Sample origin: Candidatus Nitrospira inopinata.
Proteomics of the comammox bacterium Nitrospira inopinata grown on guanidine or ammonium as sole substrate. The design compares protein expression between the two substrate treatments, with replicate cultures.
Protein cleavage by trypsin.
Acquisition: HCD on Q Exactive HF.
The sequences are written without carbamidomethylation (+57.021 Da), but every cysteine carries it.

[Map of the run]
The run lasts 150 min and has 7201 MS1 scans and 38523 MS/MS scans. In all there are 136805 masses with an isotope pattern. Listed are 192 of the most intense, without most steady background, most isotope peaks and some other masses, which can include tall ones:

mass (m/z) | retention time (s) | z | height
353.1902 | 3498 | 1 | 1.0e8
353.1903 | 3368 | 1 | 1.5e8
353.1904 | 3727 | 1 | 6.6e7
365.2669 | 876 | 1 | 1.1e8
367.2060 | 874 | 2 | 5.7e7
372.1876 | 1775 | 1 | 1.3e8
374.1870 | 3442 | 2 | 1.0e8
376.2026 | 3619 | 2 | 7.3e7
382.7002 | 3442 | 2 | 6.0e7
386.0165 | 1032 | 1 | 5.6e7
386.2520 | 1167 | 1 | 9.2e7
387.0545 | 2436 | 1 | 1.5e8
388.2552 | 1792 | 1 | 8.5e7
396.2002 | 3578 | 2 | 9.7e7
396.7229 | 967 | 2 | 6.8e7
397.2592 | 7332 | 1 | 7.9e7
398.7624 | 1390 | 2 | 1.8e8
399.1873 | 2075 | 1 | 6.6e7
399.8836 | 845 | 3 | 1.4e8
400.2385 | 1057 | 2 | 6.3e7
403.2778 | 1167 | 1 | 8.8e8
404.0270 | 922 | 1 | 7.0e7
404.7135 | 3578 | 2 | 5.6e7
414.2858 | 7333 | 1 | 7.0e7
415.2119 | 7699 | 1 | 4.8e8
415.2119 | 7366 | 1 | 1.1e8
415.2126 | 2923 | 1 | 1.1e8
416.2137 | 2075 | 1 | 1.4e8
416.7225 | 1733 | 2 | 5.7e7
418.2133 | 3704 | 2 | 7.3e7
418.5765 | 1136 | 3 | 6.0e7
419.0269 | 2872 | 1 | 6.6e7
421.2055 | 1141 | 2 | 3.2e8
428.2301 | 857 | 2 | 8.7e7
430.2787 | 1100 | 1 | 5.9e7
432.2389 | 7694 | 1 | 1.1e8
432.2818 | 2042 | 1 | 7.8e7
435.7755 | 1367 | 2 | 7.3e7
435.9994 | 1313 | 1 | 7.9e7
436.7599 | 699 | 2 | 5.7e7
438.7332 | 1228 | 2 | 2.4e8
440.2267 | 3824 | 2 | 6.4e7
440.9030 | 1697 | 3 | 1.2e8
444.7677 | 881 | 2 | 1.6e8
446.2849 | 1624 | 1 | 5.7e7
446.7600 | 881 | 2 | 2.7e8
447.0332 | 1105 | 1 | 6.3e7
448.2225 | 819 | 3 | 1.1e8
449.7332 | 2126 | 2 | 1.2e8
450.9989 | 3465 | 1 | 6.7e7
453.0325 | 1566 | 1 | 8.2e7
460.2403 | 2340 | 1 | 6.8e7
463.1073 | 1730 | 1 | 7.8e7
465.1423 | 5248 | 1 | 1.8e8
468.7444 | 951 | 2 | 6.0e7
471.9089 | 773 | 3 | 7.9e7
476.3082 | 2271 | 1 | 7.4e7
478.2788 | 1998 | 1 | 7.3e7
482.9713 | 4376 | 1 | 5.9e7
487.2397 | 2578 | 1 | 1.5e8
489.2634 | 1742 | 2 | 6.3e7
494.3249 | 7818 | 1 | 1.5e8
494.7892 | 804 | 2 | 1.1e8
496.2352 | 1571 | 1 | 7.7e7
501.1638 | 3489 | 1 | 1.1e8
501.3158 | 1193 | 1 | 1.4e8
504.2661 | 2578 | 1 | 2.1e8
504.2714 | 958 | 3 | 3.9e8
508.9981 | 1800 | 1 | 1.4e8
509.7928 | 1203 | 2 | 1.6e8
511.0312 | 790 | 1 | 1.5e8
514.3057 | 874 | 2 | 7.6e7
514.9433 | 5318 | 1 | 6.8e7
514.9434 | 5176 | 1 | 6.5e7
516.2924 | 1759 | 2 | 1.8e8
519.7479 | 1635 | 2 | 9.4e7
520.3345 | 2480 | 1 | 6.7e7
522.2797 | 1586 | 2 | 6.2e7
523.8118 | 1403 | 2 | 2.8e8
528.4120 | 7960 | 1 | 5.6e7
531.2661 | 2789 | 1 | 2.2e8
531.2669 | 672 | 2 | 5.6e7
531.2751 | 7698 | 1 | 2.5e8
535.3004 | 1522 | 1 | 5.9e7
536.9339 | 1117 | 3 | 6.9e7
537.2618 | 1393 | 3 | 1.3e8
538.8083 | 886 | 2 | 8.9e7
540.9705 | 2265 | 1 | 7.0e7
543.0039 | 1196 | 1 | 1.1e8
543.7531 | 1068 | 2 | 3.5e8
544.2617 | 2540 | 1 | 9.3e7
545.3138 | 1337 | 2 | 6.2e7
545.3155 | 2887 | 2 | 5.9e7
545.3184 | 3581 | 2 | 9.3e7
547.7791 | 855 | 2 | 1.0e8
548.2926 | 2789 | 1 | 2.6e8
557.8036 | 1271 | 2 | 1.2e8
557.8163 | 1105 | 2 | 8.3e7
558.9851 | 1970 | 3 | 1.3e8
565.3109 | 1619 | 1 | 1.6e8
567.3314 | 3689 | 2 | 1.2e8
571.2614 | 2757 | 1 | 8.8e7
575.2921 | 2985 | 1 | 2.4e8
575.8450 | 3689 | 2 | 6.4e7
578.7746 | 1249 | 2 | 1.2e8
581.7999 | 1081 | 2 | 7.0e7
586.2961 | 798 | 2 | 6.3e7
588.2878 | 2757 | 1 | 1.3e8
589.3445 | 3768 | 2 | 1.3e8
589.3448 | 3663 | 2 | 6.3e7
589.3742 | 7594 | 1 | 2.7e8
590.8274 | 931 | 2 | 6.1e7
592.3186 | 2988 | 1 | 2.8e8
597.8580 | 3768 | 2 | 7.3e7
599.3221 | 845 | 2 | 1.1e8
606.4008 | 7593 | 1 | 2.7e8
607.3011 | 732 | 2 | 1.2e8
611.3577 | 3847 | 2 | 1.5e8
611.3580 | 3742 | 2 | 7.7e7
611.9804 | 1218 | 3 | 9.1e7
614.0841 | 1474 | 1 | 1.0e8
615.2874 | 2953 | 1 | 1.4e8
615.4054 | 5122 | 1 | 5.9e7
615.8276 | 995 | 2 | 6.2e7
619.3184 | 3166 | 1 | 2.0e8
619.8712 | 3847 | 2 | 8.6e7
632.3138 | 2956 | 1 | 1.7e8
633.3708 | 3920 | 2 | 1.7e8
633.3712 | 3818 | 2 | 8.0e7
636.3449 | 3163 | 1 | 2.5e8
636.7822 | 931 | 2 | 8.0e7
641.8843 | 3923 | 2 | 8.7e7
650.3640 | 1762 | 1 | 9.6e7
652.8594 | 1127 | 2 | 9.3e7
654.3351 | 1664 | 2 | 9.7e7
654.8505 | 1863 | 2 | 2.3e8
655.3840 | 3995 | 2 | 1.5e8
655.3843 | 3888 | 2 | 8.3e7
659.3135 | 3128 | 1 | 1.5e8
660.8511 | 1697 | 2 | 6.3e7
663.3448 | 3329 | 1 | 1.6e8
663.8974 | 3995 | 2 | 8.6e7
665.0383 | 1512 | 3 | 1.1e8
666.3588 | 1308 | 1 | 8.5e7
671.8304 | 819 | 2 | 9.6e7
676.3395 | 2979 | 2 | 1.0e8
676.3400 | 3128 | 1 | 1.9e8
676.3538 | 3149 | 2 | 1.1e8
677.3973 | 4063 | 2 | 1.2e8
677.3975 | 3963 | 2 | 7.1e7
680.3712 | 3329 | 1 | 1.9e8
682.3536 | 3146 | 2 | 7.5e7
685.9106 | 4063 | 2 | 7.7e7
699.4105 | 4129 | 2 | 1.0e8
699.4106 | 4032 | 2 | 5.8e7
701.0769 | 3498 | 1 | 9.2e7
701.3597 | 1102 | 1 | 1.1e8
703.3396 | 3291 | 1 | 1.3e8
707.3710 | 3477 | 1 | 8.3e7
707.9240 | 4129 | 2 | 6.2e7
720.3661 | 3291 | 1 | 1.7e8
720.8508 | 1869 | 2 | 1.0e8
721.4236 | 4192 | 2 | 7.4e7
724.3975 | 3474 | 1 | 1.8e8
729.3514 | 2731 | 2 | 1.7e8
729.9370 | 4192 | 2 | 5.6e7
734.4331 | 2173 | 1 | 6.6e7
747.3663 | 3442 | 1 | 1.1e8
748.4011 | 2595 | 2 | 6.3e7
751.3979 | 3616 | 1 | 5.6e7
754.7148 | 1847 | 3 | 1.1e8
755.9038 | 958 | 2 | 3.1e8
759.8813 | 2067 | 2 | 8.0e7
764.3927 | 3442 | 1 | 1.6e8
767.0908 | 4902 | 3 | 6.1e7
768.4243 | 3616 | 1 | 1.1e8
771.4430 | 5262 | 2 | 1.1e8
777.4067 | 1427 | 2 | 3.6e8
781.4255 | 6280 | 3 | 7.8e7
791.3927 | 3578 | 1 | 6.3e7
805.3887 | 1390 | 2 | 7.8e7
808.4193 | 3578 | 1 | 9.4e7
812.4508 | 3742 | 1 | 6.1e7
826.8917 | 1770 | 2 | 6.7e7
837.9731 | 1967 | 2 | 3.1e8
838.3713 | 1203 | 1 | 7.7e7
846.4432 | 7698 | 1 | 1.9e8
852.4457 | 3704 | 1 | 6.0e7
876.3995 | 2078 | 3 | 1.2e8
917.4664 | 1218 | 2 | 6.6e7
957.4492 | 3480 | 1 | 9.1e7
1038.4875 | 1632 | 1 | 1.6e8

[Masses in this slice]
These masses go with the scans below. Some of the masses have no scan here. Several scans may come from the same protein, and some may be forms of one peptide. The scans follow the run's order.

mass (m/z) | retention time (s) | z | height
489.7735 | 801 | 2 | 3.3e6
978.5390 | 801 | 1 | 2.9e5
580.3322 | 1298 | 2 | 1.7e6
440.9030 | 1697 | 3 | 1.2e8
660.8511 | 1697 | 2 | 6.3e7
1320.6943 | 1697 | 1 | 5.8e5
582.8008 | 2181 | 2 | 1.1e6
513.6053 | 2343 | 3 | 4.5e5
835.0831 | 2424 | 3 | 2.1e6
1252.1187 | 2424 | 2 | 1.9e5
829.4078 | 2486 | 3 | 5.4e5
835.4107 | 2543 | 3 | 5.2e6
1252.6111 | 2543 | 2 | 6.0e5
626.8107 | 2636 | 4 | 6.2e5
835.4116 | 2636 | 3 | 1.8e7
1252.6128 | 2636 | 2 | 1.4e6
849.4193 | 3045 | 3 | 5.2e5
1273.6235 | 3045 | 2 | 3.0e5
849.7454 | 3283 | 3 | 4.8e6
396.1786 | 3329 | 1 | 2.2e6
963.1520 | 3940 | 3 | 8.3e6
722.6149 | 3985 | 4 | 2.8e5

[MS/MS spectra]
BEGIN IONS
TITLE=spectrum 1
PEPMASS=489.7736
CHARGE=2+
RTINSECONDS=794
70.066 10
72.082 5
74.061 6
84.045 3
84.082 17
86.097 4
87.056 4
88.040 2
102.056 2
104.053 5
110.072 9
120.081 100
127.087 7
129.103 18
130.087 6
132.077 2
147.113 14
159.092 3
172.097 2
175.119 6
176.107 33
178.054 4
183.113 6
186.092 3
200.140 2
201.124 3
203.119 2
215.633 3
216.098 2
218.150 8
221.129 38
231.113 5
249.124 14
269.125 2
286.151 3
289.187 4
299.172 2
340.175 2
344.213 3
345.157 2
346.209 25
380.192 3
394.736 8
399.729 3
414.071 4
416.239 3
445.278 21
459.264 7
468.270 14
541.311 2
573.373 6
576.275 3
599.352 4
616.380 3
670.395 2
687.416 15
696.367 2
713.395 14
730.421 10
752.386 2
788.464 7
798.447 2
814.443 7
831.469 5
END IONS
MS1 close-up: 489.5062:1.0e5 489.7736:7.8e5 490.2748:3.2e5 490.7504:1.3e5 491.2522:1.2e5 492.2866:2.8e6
Fragment assignments:
147.11 y_1+
218.15 y_2+
289.19 y_3+
346.21 y_4+
445.28 y_5+
616.38 y_6+
730.42 y_7+
831.47 y_8+
416.24 y_8++
249.12 b_2+
129.10 y_1-H2O+
130.09 y_1-NH3+
200.14 y_2-H2O+
201.12 y_2-NH3+
599.35 y_6-NH3+
713.40 y_7-NH3+
814.44 y_8-NH3+
231.11 b_2-H2O+
345.16 b_3-H2O+
221.13 a_2+
216.10 TN internal
286.15 NK[Carbamyl] internal
299.17 VGAA internal
72.08 imm V
74.06 imm T
84.08 imm K-NH3
87.06 imm N
120.08 imm F
Candidate peptides:
#1 FTNK[Carbamyl]VGAAK (prob. 90%)
Protein: Ammonia monooxygenase, subunit B (amoB, A0A0S4KWM9, Candidatus Nitrospira)

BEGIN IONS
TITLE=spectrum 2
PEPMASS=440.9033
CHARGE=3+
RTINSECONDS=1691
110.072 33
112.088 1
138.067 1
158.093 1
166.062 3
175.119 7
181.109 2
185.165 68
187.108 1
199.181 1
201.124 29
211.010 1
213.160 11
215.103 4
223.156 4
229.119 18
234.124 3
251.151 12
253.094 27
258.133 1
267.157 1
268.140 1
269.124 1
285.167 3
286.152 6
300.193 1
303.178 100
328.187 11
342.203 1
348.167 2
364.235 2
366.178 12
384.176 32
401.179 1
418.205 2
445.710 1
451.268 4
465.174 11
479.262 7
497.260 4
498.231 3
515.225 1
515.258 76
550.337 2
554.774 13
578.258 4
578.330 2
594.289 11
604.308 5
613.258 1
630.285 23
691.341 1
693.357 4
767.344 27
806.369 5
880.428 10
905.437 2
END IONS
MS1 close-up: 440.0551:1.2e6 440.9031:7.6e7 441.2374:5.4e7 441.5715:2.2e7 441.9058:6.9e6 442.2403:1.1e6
Fragment assignments:
175.12 y_1+
303.18 y_2+
418.21 y_3+
515.26 y_4+
258.13 y_4++
630.29 y_5+
767.34 y_6+
384.18 y_6++
880.43 y_7+
497.26 y_8++
554.77 y_9++
604.31 y_10++
213.16 b_2+
328.19 b_3+
158.09 y_1-NH3+
285.17 y_2-H2O+
286.15 y_2-NH3+
401.18 y_3-NH3+
498.23 y_4-NH3+
613.26 y_5-NH3+
185.17 a_2+
300.19 a_3+
187.11 VD-CO internal
201.12 DI-CO internal
215.10 VD internal
223.16 LH-CO internal
229.12 DI internal
251.15 LH internal
253.09 HD internal
342.20 DIL internal
364.24 ILH internal
366.18 LHD internal
465.17 HDPD internal
479.26 DILH internal
110.07 imm H
112.09 imm R-NH3
Candidate peptides:
#1 LVDILHDPDQR (prob. 99%)
Protein: Ammonia monooxygenase, subunit B (amoB, A0A0S4KWM9, Candidatus Nitrospira)

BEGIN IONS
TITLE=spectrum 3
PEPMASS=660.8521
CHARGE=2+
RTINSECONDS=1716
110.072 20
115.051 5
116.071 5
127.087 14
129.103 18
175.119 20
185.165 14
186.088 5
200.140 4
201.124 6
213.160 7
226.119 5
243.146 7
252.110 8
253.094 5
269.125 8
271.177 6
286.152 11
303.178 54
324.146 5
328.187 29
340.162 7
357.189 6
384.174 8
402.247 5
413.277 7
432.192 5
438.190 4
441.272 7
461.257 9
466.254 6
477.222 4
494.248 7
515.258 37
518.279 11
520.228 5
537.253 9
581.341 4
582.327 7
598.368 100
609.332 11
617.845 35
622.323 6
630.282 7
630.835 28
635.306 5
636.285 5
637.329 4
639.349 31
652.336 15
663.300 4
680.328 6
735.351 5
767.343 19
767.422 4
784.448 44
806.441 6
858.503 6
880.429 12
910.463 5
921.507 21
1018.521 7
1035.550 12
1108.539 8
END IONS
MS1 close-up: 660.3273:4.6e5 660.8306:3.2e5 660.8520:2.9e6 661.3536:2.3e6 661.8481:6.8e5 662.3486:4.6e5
The same neutral mass as scan 2, in a different charge state and at about the same time. Recurring here: scan 2's b_3+, y_1+, y_2+, y_4+, y_5+, y_6+, y_6++ and y_7+.
Fragment assignments:
175.12 y_1+
303.18 y_2+
515.26 y_4+
630.28 y_5+
767.34 y_6+
384.17 y_6++
880.43 y_7+
1108.54 y_9+
213.16 b_2+
328.19 b_3+
441.27 b_4+
806.44 b_7+
1018.52 b_9+
286.15 y_2-NH3+
185.17 a_2+
413.28 a_4+
652.34 p-NH3++
110.07 imm H
Candidate peptides:
#1 LVDILHDPDQR (prob. 99%)
Protein: Ammonia monooxygenase, subunit B (amoB, A0A0S4KWM9, Candidatus Nitrospira)

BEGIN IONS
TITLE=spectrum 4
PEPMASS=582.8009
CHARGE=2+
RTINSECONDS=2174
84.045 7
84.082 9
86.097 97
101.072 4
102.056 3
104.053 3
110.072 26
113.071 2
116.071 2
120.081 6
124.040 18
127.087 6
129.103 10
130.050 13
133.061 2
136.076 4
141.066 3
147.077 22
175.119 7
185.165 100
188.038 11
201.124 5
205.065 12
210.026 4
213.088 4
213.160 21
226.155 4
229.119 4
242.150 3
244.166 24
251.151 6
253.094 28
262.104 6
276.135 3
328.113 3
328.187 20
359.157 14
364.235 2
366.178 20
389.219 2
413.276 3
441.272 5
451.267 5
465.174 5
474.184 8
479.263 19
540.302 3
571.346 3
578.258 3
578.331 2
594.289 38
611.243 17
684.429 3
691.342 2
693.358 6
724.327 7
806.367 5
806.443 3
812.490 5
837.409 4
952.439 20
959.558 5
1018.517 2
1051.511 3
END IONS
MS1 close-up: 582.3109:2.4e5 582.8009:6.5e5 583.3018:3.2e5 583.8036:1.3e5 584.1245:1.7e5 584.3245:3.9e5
Compared with scan 2, the neutral mass is about 156.10 Da lighter. Recurring here: that scan's b_2+ and b_3+. Shifted by that mass: that scan's y_2+ to 147.08 (y_1+ here), y_3+ to 262.10 (y_2+ here), y_4+ to 359.16 (y_3+ here), y_5+ to 474.18 (y_4+ here), y_6+ to 611.24 (y_5+ here).
Fragment assignments:
147.08 y_1+
262.10 y_2+
359.16 y_3+
474.18 y_4+
611.24 y_5+
724.33 y_6+
837.41 y_7+
952.44 y_8+
1051.51 y_9+
213.16 b_2+
328.19 b_3+
441.27 b_4+
806.44 b_7+
1018.52 b_9+
130.05 y_1-NH3+
185.17 a_2+
413.28 a_4+
201.12 DI-CO internal
213.09 DP internal
229.12 DI internal
251.15 LH internal
253.09 HD internal
328.11 DPD internal
364.24 ILH internal
366.18 LHD internal
465.17 HDPD internal
479.26 DILH internal
84.05 imm Q-NH3
86.10 imm L/I
101.07 imm Q
110.07 imm H
Candidate peptides:
#1 LVDILHDPDQ (prob. 99%)
Protein: Ammonia monooxygenase, subunit B (amoB, A0A0S4KWM9, Candidatus Nitrospira)

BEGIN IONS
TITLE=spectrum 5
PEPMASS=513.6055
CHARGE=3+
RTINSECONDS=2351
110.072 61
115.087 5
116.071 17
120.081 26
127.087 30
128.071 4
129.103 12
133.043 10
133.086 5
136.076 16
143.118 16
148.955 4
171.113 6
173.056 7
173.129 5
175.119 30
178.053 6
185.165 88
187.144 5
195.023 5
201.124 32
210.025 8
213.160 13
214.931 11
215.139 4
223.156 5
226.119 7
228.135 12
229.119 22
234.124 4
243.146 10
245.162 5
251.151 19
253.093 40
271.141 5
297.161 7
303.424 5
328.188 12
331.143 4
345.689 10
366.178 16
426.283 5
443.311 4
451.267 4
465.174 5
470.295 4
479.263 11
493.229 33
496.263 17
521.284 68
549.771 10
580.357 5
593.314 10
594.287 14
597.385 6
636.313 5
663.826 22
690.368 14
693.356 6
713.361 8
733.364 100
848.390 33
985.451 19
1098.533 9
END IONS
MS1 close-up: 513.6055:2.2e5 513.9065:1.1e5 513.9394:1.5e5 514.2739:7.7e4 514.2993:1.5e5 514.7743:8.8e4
Compared with scan 3, this peptide measures about 218.11 Da heavier. Recurring here: scan 3's b_2+ and b_3+. Moved by the same mass, divided by the ion's charge: that scan's y_2+ to 521.28 (y_4+ here), y_4+ to 733.36 (y_6+ here), y_5+ to 848.39 (y_7+ here), y_6+ to 985.45 (y_8+ here), y_6++ to 493.23 (y_8++ here).
Fragment assignments:
521.28 y_4+
636.31 y_5+
733.36 y_6+
848.39 y_7+
985.45 y_8+
493.23 y_8++
1098.53 y_9+
549.77 y_9++
663.83 y_11++
713.36 y_12++
213.16 b_2+
328.19 b_3+
185.17 a_2+
201.12 DI-CO internal
223.16 LH-CO internal
229.12 DI internal
251.15 LH internal
253.09 HD internal
366.18 LHD internal
465.17 HDPD internal
479.26 DILH internal
110.07 imm H
120.08 imm F
Candidate peptides:
#1 LVDILHDPDQRFA (prob. 99%)
Protein: Ammonia monooxygenase, subunit B (amoB, A0A0S4KWM9, Candidatus Nitrospira)

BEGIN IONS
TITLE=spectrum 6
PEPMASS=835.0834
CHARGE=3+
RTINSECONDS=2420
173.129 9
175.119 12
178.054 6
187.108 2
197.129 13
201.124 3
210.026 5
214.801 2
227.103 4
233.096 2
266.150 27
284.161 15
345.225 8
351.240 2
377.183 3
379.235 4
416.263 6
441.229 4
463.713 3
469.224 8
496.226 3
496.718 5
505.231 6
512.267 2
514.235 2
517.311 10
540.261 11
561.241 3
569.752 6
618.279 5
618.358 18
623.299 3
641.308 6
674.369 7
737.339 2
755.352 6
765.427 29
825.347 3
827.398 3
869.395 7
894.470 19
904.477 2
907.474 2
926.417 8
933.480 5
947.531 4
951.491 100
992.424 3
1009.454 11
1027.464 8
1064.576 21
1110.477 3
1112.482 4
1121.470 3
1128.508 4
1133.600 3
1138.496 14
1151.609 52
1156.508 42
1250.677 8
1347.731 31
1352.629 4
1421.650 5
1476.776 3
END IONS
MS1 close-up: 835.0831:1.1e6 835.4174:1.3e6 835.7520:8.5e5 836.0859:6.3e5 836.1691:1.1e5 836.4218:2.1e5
Fragment assignments:
175.12 y_1+
345.23 y_3+
416.26 y_4+
517.31 y_5+
618.36 y_6+
765.43 y_7+
894.47 y_8+
951.49 y_9+
1064.58 y_10+
1151.61 y_11+
1250.68 y_12+
1347.73 y_13+
674.37 y_13++
1476.78 y_14+
233.10 b_2+
469.22 b_4+
540.26 b_5+
641.31 b_6+
755.35 b_7+
869.40 b_8+
926.42 b_9+
463.71 b_9++
1027.46 b_10+
514.24 b_10++
1156.51 b_11+
1352.63 b_13+
933.48 y_9-H2O+
1133.60 y_11-H2O+
623.30 b_6-H2O+
737.34 b_7-H2O+
1009.45 b_10-H2O+
505.23 b_10-H2O++
1138.50 b_11-H2O+
569.75 b_11-H2O++
618.28 b_12-H2O++
1421.65 b_14-H2O+
441.23 a_4+
512.27 a_5+
1128.51 a_11+
173.13 TV-CO internal
187.11 VS internal
197.13 PV internal
201.12 TV internal
227.10 EP internal
266.15 PVS-H2O internal
284.16 PVS internal
Candidate peptides:
#1 MTVHATNNGTEPVSIGEFTTAGIR (prob. 99%)
Protein: Ammonia monooxygenase, subunit B (amoB, A0A0S4KWM9, Candidatus Nitrospira)

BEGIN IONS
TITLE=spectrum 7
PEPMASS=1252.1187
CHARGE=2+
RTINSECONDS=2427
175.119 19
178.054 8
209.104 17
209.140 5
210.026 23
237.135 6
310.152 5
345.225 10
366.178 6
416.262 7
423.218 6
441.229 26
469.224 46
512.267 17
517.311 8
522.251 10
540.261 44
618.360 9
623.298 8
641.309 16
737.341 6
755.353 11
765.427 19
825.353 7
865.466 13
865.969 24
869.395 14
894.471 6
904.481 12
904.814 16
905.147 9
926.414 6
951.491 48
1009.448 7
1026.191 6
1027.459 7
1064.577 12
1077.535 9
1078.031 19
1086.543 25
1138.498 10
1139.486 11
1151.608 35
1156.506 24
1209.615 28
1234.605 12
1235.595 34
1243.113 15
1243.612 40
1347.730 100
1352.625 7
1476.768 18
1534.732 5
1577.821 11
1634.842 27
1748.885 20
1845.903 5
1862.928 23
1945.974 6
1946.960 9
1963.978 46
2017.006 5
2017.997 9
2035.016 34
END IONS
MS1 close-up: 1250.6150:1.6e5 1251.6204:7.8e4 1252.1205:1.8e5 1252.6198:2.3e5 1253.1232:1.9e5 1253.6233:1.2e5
Same neutral mass as scan 6, in a different charge state and at about the same time. Shared peaks include scan 6's y_6+, y_7+, y_8+, y_9+, y_10+, y_11+, y_13+ and y_14+.
Fragment assignments:
175.12 y_1+
345.23 y_3+
416.26 y_4+
517.31 y_5+
618.36 y_6+
765.43 y_7+
894.47 y_8+
951.49 y_9+
1064.58 y_10+
1151.61 y_11+
1347.73 y_13+
1476.77 y_14+
1577.82 y_15+
1634.84 y_16+
1748.89 y_17+
1862.93 y_18+
1963.98 y_19+
2035.02 y_20+
1086.54 y_21++
469.22 b_4+
540.26 b_5+
641.31 b_6+
755.35 b_7+
869.40 b_8+
926.41 b_9+
1027.46 b_10+
1156.51 b_11+
1352.63 b_13+
1845.90 y_18-NH3+
1945.97 y_19-H2O+
1946.96 y_19-NH3+
2017.01 y_20-H2O+
2018.00 y_20-NH3+
1077.54 y_21-H2O++
1078.03 y_21-NH3++
522.25 b_5-H2O+
623.30 b_6-H2O+
737.34 b_7-H2O+
1009.45 b_10-H2O+
1138.50 b_11-H2O+
1139.49 b_11-NH3+
1534.73 b_15-H2O+
441.23 a_4+
512.27 a_5+
1243.11 p-H2O++
1243.61 p-NH3++
209.10 HA internal
209.14 VH-CO internal
237.14 VH internal
310.15 HAT internal
Candidate peptides:
#1 MTVHATNNGTEPVSIGEFTTAGIR (prob. 99%)
Protein: Ammonia monooxygenase, subunit B (amoB, A0A0S4KWM9, Candidatus Nitrospira)

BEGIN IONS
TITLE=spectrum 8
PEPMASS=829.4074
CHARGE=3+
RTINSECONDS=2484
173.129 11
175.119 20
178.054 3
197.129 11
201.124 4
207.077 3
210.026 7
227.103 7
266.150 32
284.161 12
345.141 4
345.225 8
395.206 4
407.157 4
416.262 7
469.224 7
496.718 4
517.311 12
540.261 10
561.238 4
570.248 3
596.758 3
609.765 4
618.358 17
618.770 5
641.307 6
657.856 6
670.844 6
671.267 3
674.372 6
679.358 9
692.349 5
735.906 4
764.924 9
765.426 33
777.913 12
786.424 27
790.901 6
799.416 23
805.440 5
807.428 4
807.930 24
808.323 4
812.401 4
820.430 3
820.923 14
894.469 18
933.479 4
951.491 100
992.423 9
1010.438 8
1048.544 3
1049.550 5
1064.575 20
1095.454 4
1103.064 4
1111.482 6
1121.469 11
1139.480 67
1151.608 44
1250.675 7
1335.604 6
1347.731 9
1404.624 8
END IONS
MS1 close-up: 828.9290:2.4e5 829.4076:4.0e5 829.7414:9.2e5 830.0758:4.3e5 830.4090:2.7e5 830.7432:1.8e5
Fragment assignments:
175.12 y_1+
345.23 y_3+
416.26 y_4+
517.31 y_5+
618.36 y_6+
765.43 y_7+
894.47 y_8+
951.49 y_9+
1064.58 y_10+
1151.61 y_11+
1250.68 y_12+
1347.73 y_13+
674.37 y_13++
469.22 b_4+
540.26 b_5+
641.31 b_6+
1010.44 b_10+
1139.48 b_11+
570.25 b_11++
618.77 b_12++
1335.60 b_13+
933.48 y_9-H2O+
992.42 b_10-H2O+
496.72 b_10-H2O++
1121.47 b_11-H2O+
561.24 b_11-H2O++
609.77 b_12-H2O++
1404.62 b_14-H2O+
1111.48 a_11+
173.13 TV-CO internal
197.13 PV internal
201.12 TV internal
227.10 EP internal
266.15 PVS-H2O internal
284.16 PVS internal
Candidate peptides:
#1 MTVHATNN[Ammonia-loss]GTEPVSIGEFTTAGIR (prob. 40%)
#2 MTVHATN[Ammonia-loss]NGTEPVSIGEFTTAGIR (prob. 35%)
Protein: Ammonia monooxygenase, subunit B (amoB, A0A0S4KWM9, Candidatus Nitrospira), if the peptide is right

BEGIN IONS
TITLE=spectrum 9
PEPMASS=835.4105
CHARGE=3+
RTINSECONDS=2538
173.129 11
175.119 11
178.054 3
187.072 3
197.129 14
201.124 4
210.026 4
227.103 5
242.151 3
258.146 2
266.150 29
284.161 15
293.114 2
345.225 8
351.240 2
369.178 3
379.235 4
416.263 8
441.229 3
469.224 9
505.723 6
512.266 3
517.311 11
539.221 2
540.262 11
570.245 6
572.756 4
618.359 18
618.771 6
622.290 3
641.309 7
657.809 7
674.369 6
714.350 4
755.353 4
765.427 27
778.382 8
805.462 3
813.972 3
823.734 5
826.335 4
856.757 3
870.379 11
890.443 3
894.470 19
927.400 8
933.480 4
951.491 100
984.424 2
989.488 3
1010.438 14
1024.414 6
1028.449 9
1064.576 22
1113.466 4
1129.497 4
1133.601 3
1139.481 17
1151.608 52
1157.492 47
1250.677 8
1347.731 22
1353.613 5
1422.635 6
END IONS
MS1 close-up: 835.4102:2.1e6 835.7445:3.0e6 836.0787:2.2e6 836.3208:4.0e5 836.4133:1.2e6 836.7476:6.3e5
Against scan 6, this peptide measures about 0.98 Da heavier. Recurring here: scan 6's y_7+, y_8+, y_9+, y_10+, y_11+, y_12+, y_13+ and y_13++. Shifted by that mass: scan 6's b_8+ to 870.38, b_9+ to 927.40, b_10+ to 1028.45, b_11+ to 1157.49, b_13+ to 1353.61.
Fragment assignments:
175.12 y_1+
345.23 y_3+
416.26 y_4+
517.31 y_5+
618.36 y_6+
765.43 y_7+
894.47 y_8+
951.49 y_9+
1064.58 y_10+
1151.61 y_11+
1250.68 y_12+
1347.73 y_13+
674.37 y_13++
469.22 b_4+
540.26 b_5+
641.31 b_6+
755.35 b_7+
870.38 b_8+
927.40 b_9+
1028.45 b_10+
1157.49 b_11+
1353.61 b_13+
933.48 y_9-H2O+
1133.60 y_11-H2O+
369.18 b_7-H2O++
1010.44 b_10-H2O+
505.72 b_10-H2O++
1139.48 b_11-H2O+
570.25 b_11-H2O++
618.77 b_12-H2O++
1422.64 b_14-H2O+
441.23 a_4+
512.27 a_5+
1129.50 a_11+
173.13 TV-CO internal
187.07 GE internal
197.13 PV internal
201.12 TV internal
227.10 EP internal
242.15 AGI internal
258.15 SIG internal
266.15 PVS-H2O internal
284.16 PVS internal
Candidate peptides:
#1 MTVHATNN[Deamidated]GTEPVSIGEFTTAGIR (prob. 98%)
Protein: Ammonia monooxygenase, subunit B (amoB, A0A0S4KWM9, Candidatus Nitrospira)

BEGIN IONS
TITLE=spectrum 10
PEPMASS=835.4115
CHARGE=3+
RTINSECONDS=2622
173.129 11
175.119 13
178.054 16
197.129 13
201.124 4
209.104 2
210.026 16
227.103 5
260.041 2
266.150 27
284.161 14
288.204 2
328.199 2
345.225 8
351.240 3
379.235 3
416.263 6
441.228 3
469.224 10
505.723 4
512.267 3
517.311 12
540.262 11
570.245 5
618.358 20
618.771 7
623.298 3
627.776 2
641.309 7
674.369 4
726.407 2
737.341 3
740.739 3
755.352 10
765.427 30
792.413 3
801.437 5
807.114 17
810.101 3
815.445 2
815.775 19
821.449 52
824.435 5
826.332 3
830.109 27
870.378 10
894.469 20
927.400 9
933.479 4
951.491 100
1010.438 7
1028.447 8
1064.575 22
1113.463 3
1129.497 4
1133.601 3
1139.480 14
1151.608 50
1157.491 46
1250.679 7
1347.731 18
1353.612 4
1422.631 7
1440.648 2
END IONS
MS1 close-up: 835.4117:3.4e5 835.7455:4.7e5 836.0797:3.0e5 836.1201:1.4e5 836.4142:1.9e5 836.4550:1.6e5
Same precursor as scan 9. The peaks in common include that scan's y_7+, y_8+, y_9+, y_10+, y_11+, y_12+, y_13+ and y_13++.
Fragment assignments:
175.12 y_1+
288.20 y_2+
345.23 y_3+
416.26 y_4+
517.31 y_5+
618.36 y_6+
765.43 y_7+
894.47 y_8+
951.49 y_9+
1064.58 y_10+
1151.61 y_11+
1250.68 y_12+
1347.73 y_13+
674.37 y_13++
469.22 b_4+
540.26 b_5+
641.31 b_6+
755.35 b_7+
870.38 b_8+
927.40 b_9+
1028.45 b_10+
1157.49 b_11+
627.78 b_12++
1353.61 b_13+
1440.65 b_14+
328.20 y_3-NH3+
933.48 y_9-H2O+
1133.60 y_11-H2O+
623.30 b_6-H2O+
737.34 b_7-H2O+
1010.44 b_10-H2O+
505.72 b_10-H2O++
1139.48 b_11-H2O+
570.25 b_11-H2O++
618.77 b_12-H2O++
1422.63 b_14-H2O+
441.23 a_4+
512.27 a_5+
1129.50 a_11+
173.13 TV-CO internal
197.13 PV internal
201.12 TV internal
209.10 HA internal
227.10 EP internal
266.15 PVS-H2O internal
284.16 PVS internal
Candidate peptides:
#1 MTVHATNN[Deamidated]GTEPVSIGEFTTAGIR (prob. 99%)
Protein: Ammonia monooxygenase, subunit B (amoB, A0A0S4KWM9, Candidatus Nitrospira)

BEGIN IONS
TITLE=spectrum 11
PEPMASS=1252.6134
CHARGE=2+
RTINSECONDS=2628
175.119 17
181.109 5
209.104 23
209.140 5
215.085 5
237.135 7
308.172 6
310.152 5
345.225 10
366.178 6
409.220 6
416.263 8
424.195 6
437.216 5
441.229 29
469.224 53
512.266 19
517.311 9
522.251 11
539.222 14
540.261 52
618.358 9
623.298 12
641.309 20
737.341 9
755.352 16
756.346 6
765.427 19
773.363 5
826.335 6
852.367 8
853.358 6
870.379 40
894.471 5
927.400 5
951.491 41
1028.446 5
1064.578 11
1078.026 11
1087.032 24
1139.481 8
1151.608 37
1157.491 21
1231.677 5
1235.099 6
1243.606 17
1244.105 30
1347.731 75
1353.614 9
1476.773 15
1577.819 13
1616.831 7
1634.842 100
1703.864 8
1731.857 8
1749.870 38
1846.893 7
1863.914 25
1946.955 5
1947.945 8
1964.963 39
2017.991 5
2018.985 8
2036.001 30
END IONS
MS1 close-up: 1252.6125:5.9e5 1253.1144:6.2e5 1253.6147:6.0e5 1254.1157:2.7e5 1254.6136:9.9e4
Same neutral mass as scan 10, at another charge and at about the same time. The peaks in common include scan 10's y_5+, y_6+, y_7+, y_8+, y_9+, y_10+, y_11+ and y_13+.
Fragment assignments:
175.12 y_1+
345.23 y_3+
416.26 y_4+
517.31 y_5+
618.36 y_6+
765.43 y_7+
894.47 y_8+
951.49 y_9+
1064.58 y_10+
1151.61 y_11+
1347.73 y_13+
1476.77 y_14+
1577.82 y_15+
1634.84 y_16+
1749.87 y_17+
1863.91 y_18+
1964.96 y_19+
2036.00 y_20+
1087.03 y_21++
469.22 b_4+
540.26 b_5+
641.31 b_6+
755.35 b_7+
870.38 b_8+
927.40 b_9+
1028.45 b_10+
1157.49 b_11+
1353.61 b_13+
1616.83 y_16-H2O+
1731.86 y_17-H2O+
1846.89 y_18-NH3+
1946.96 y_19-H2O+
1947.95 y_19-NH3+
2017.99 y_20-H2O+
2018.99 y_20-NH3+
1078.03 y_21-H2O++
215.09 b_2-H2O+
522.25 b_5-H2O+
623.30 b_6-H2O+
737.34 b_7-H2O+
852.37 b_8-H2O+
853.36 b_8-NH3+
1139.48 b_11-H2O+
441.23 a_4+
512.27 a_5+
1243.61 p-H2O++
1244.11 p-NH3++
181.11 HA-CO internal
209.10 HA internal
209.14 VH-CO internal
237.14 VH internal
308.17 VHA internal
310.15 HAT internal
409.22 TVHA internal
424.20 HATN internal
Candidate peptides:
#1 MTVHATNN[Deamidated]GTEPVSIGEFTTAGIR (prob. 99%)
Protein: Ammonia monooxygenase, subunit B (amoB, A0A0S4KWM9, Candidatus Nitrospira)

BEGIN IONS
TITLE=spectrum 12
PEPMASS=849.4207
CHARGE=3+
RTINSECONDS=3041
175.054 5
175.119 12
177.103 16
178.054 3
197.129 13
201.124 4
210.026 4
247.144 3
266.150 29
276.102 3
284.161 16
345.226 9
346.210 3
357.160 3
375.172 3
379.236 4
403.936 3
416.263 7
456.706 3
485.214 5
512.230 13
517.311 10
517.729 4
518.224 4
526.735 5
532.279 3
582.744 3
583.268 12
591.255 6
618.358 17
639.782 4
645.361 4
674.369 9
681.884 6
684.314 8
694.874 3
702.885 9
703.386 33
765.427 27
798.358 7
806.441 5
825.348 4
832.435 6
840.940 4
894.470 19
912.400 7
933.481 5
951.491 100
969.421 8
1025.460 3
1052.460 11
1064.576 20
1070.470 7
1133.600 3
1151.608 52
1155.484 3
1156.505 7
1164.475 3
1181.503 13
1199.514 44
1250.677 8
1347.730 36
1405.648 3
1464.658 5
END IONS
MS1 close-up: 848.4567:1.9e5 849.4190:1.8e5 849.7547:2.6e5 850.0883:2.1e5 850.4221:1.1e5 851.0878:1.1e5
Compared with scan 6, the neutral mass is about 43.01 Da heavier. Recurring here: that scan's y_7+, y_8+, y_9+, y_10+, y_11+, y_12+, y_13+ and y_13++. Moved by the same mass: scan 6's b_2+ to 276.10, b_4+ to 512.23, b_5+ to 583.27, b_6+ to 684.31, b_7+ to 798.36.
Fragment assignments:
175.12 y_1+
345.23 y_3+
416.26 y_4+
517.31 y_5+
618.36 y_6+
765.43 y_7+
894.47 y_8+
951.49 y_9+
1064.58 y_10+
1151.61 y_11+
1250.68 y_12+
1347.73 y_13+
674.37 y_13++
175.05 b_1+
276.10 b_2+
375.17 b_3+
512.23 b_4+
583.27 b_5+
684.31 b_6+
798.36 b_7+
912.40 b_8+
456.71 b_8++
969.42 b_9+
485.21 b_9++
1070.47 b_10+
1199.51 b_11+
933.48 y_9-H2O+
1133.60 y_11-H2O+
357.16 b_3-H2O+
1052.46 b_10-H2O+
526.74 b_10-H2O++
1181.50 b_11-H2O+
591.26 b_11-H2O++
639.78 b_12-H2O++
1464.66 b_14-H2O+
197.13 PV internal
201.12 TV internal
266.15 PVS-H2O internal
284.16 PVS internal
Candidate peptides:
#1 [Carbamyl]-MTVHATNNGTEPVSIGEFTTAGIR (prob. 85%)
Protein: Ammonia monooxygenase, subunit B (amoB, A0A0S4KWM9, Candidatus Nitrospira)

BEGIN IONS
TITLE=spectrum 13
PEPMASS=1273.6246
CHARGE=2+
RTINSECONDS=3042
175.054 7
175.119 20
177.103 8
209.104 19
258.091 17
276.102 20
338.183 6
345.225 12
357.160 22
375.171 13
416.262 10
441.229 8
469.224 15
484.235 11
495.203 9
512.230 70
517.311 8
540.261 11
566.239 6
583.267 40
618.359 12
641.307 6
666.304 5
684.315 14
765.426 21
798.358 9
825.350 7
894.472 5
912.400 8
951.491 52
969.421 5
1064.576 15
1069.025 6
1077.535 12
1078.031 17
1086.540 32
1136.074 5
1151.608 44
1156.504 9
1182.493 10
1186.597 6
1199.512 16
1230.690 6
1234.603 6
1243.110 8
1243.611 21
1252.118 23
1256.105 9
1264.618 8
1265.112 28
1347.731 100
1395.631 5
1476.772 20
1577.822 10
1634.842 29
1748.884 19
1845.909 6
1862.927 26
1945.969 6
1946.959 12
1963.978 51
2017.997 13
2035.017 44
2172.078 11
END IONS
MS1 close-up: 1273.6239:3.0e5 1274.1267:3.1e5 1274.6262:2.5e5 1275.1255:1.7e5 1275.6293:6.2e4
Same neutral mass as scan 12, in a different charge state and at about the same time. Shared peaks include that scan's y_5+, y_6+, y_7+, y_8+, y_9+, y_10+, y_11+ and y_13+.
Fragment assignments:
175.12 y_1+
345.23 y_3+
416.26 y_4+
517.31 y_5+
618.36 y_6+
765.43 y_7+
894.47 y_8+
951.49 y_9+
1064.58 y_10+
1151.61 y_11+
1347.73 y_13+
1476.77 y_14+
1577.82 y_15+
1634.84 y_16+
1748.88 y_17+
1862.93 y_18+
1963.98 y_19+
2035.02 y_20+
2172.08 y_21+
1086.54 y_21++
1136.07 y_22++
1186.60 y_23++
175.05 b_1+
276.10 b_2+
375.17 b_3+
512.23 b_4+
583.27 b_5+
684.32 b_6+
798.36 b_7+
912.40 b_8+
969.42 b_9+
1199.51 b_11+
1395.63 b_13+
1845.91 y_18-NH3+
1945.97 y_19-H2O+
1946.96 y_19-NH3+
2018.00 y_20-NH3+
1077.54 y_21-H2O++
1078.03 y_21-NH3++
258.09 b_2-H2O+
357.16 b_3-H2O+
666.30 b_6-H2O+
1182.49 b_11-NH3+
484.24 a_4+
1264.62 p-H2O++
1265.11 p-NH3++
209.10 HA internal
338.18 TVH internal
Candidate peptides:
#1 [Carbamyl]-MTVHATNNGTEPVSIGEFTTAGIR (prob. 90%)
Protein: Ammonia monooxygenase, subunit B (amoB, A0A0S4KWM9, Candidatus Nitrospira)

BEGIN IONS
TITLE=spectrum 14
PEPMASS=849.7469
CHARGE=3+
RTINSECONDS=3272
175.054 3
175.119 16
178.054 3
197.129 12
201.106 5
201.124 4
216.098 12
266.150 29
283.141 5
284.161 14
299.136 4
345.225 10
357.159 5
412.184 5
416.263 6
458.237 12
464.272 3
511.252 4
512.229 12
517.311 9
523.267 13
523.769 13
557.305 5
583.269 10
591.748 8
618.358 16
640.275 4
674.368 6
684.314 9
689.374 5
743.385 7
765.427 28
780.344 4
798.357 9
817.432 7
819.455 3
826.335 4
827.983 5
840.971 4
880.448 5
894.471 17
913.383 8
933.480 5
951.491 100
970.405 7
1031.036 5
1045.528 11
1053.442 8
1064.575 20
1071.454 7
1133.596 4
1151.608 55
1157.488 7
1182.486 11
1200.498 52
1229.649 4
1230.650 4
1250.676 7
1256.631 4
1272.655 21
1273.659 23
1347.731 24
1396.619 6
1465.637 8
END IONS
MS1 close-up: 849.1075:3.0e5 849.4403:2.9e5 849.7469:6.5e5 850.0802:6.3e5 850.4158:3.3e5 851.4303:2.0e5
Fragment assignments:
175.12 y_1+
345.23 y_3+
416.26 y_4+
517.31 y_5+
618.36 y_6+
765.43 y_7+
894.47 y_8+
951.49 y_9+
1064.58 y_10+
1151.61 y_11+
1250.68 y_12+
1347.73 y_13+
674.37 y_13++
913.38 b_8+
970.41 b_9+
1071.45 b_10+
1200.50 b_11+
1396.62 b_13+
933.48 y_9-H2O+
1133.60 y_11-H2O+
284.16 b_3-CH4SO+
1053.44 b_10-H2O+
1182.49 b_11-H2O+
591.75 b_11-H2O++
640.28 b_12-H2O++
1465.64 b_14-H2O+
197.13 PV internal
201.12 TV internal
Candidate peptides:
#1 M[Oxidation]TVHAT[Formyl]NNGTEPVSIGEFTTAGIR (prob. 20%)
#2 M[Oxidation]T[Formyl]VHATNNGTEPVSIGEFTTAGIR (prob. 20%)
#3 [Formyl]-M[Oxidation]TVHATNNGTEPVSIGEFTTAGIR (prob. 15%)
Protein: Ammonia monooxygenase, subunit B (amoB, A0A0S4KWM9, Candidatus Nitrospira), if the peptide is right

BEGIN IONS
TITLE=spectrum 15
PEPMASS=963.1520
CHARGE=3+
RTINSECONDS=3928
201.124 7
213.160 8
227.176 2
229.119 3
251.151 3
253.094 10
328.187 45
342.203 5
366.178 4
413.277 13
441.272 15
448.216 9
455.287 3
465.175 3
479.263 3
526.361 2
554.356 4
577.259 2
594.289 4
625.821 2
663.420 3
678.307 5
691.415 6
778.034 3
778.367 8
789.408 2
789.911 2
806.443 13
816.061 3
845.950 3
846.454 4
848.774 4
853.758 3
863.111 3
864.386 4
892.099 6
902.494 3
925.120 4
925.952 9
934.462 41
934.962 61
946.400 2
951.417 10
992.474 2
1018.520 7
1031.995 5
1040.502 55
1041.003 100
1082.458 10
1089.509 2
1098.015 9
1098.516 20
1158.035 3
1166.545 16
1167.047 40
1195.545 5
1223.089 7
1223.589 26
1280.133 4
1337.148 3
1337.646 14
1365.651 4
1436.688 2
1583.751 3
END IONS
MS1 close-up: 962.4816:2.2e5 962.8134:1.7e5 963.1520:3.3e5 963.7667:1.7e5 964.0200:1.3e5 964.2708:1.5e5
Fragment assignments:
448.22 y_4+
577.26 y_5+
678.31 y_6+
864.39 y_7+
951.42 y_8+
1082.46 y_9+
1195.55 y_10+
1365.65 y_12+
1436.69 y_13+
1583.75 y_14+
934.46 y_16++
1040.50 y_18++
1098.02 y_19++
1166.55 y_20++
1223.09 y_21++
1337.15 y_23++
213.16 b_2+
328.19 b_3+
441.27 b_4+
554.36 b_5+
691.42 b_6+
806.44 b_7+
1018.52 b_9+
789.41 b_14++
845.95 b_15++
902.49 b_16++
925.95 y_16-NH3++
1032.00 y_18-NH3++
1089.51 y_19-NH3++
1158.04 y_20-NH3++
413.28 a_4+
526.36 a_5+
663.42 a_6+
201.12 DI-CO internal
227.18 IL internal
229.12 DI internal
251.15 LH internal
253.09 HD internal
342.20 DIL internal
366.18 LHD internal
465.18 HDPD internal
479.26 DILH internal
789.91 b_14++ 13C
846.45 b_15++ 13C
934.96 y_16++ 13C
1041.00 y_18++ 13C
1098.52 y_19++ 13C
1167.05 y_20++ 13C
1223.59 y_21++ 13C
1337.65 y_23++ 13C
Candidate peptides:
#1 LVDILHDPDQRFAGLLMSWTESGER selected as M+2 (prob. 99%)
Protein: Ammonia monooxygenase, subunit B (amoB, A0A0S4KWM9, Candidatus Nitrospira)

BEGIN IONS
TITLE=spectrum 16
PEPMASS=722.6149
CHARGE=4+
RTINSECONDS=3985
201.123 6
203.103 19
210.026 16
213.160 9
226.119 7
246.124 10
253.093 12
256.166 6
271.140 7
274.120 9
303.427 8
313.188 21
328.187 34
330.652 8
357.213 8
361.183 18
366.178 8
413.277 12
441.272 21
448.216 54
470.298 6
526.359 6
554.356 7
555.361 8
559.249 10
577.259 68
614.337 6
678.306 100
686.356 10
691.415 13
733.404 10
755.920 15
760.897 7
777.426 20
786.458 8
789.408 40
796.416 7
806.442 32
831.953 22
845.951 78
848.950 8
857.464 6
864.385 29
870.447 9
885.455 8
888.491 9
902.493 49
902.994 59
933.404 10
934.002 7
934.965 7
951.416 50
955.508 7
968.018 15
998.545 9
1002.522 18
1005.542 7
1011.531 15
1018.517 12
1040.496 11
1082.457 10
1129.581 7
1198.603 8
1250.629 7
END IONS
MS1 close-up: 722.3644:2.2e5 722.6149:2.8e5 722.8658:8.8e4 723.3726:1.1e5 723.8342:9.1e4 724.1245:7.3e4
Fragment assignments:
361.18 y_3+
448.22 y_4+
577.26 y_5+
678.31 y_6+
864.39 y_7+
951.42 y_8+
1082.46 y_9+
1040.50 y_18++
213.16 b_2+
328.19 b_3+
441.27 b_4+
554.36 b_5+
691.42 b_6+
806.44 b_7+
1018.52 b_9+
760.90 b_13++
789.41 b_14++
845.95 b_15++
902.49 b_16++
968.02 b_17++
1011.53 b_18++
559.25 y_5-H2O+
330.65 y_6-H2O++
933.40 y_8-H2O+
1002.52 b_18-H2O++
413.28 a_4+
526.36 a_5+
246.12 SW-CO internal
253.09 HD internal
274.12 SW internal
366.18 LHD internal
555.36 b_5+ 13C
902.99 b_16++ 13C
Candidate peptides:
#1 LVDILHDPDQRFAGLLMSWTESGER selected as M+2 (prob. 99%)
Protein: Ammonia monooxygenase, subunit B (amoB, A0A0S4KWM9, Candidatus Nitrospira)

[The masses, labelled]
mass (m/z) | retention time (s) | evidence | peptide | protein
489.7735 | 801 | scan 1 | FTNK[Carbamyl]VGAAK | amoB
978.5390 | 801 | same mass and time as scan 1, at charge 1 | FTNK[Carbamyl]VGAAK | amoB
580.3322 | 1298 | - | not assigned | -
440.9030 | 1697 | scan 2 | LVDILHDPDQR | amoB
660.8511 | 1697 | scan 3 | LVDILHDPDQR | amoB
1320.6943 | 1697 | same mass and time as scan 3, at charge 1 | LVDILHDPDQR | amoB
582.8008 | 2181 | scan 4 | LVDILHDPDQ | amoB
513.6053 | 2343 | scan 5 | LVDILHDPDQRFA | amoB
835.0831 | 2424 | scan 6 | MTVHATNNGTEPVSIGEFTTAGIR | amoB
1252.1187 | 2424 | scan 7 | MTVHATNNGTEPVSIGEFTTAGIR | amoB
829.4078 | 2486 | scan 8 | MTVHATNN[Ammonia-loss]GTEPVSIGEFTTAGIR (only a guess) | amoB, if the peptide is right
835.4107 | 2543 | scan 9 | MTVHATNN[Deamidated]GTEPVSIGEFTTAGIR | amoB
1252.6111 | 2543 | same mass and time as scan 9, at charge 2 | MTVHATNN[Deamidated]GTEPVSIGEFTTAGIR | amoB
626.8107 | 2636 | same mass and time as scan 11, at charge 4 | MTVHATNN[Deamidated]GTEPVSIGEFTTAGIR | amoB
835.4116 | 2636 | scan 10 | MTVHATNN[Deamidated]GTEPVSIGEFTTAGIR | amoB
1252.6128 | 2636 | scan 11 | MTVHATNN[Deamidated]GTEPVSIGEFTTAGIR | amoB
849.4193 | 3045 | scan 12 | [Carbamyl]-MTVHATNNGTEPVSIGEFTTAGIR | amoB
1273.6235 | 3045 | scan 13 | [Carbamyl]-MTVHATNNGTEPVSIGEFTTAGIR | amoB
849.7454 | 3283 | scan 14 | M[Oxidation]TVHAT[Formyl]NNGTEPVSIGEFTTAGIR (only a guess) | amoB, if the peptide is right
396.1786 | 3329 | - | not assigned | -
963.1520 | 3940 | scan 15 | LVDILHDPDQRFAGLLMSWTESGER selected as M+2 | amoB
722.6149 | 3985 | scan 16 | LVDILHDPDQRFAGLLMSWTESGER selected as M+2 | amoB

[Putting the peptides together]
- Scans 1, 2, 3, 4, 5, 6, 7, 9, 10, 11, 12, 13, 15 and 16: 6 peptides of Ammonia monooxygenase, subunit B (amoB, A0A0S4KWM9, Candidatus Nitrospira). These scans cover residues 300-332 and 377-401 of its 419 residues. Scans 8 and 14 may belong here too.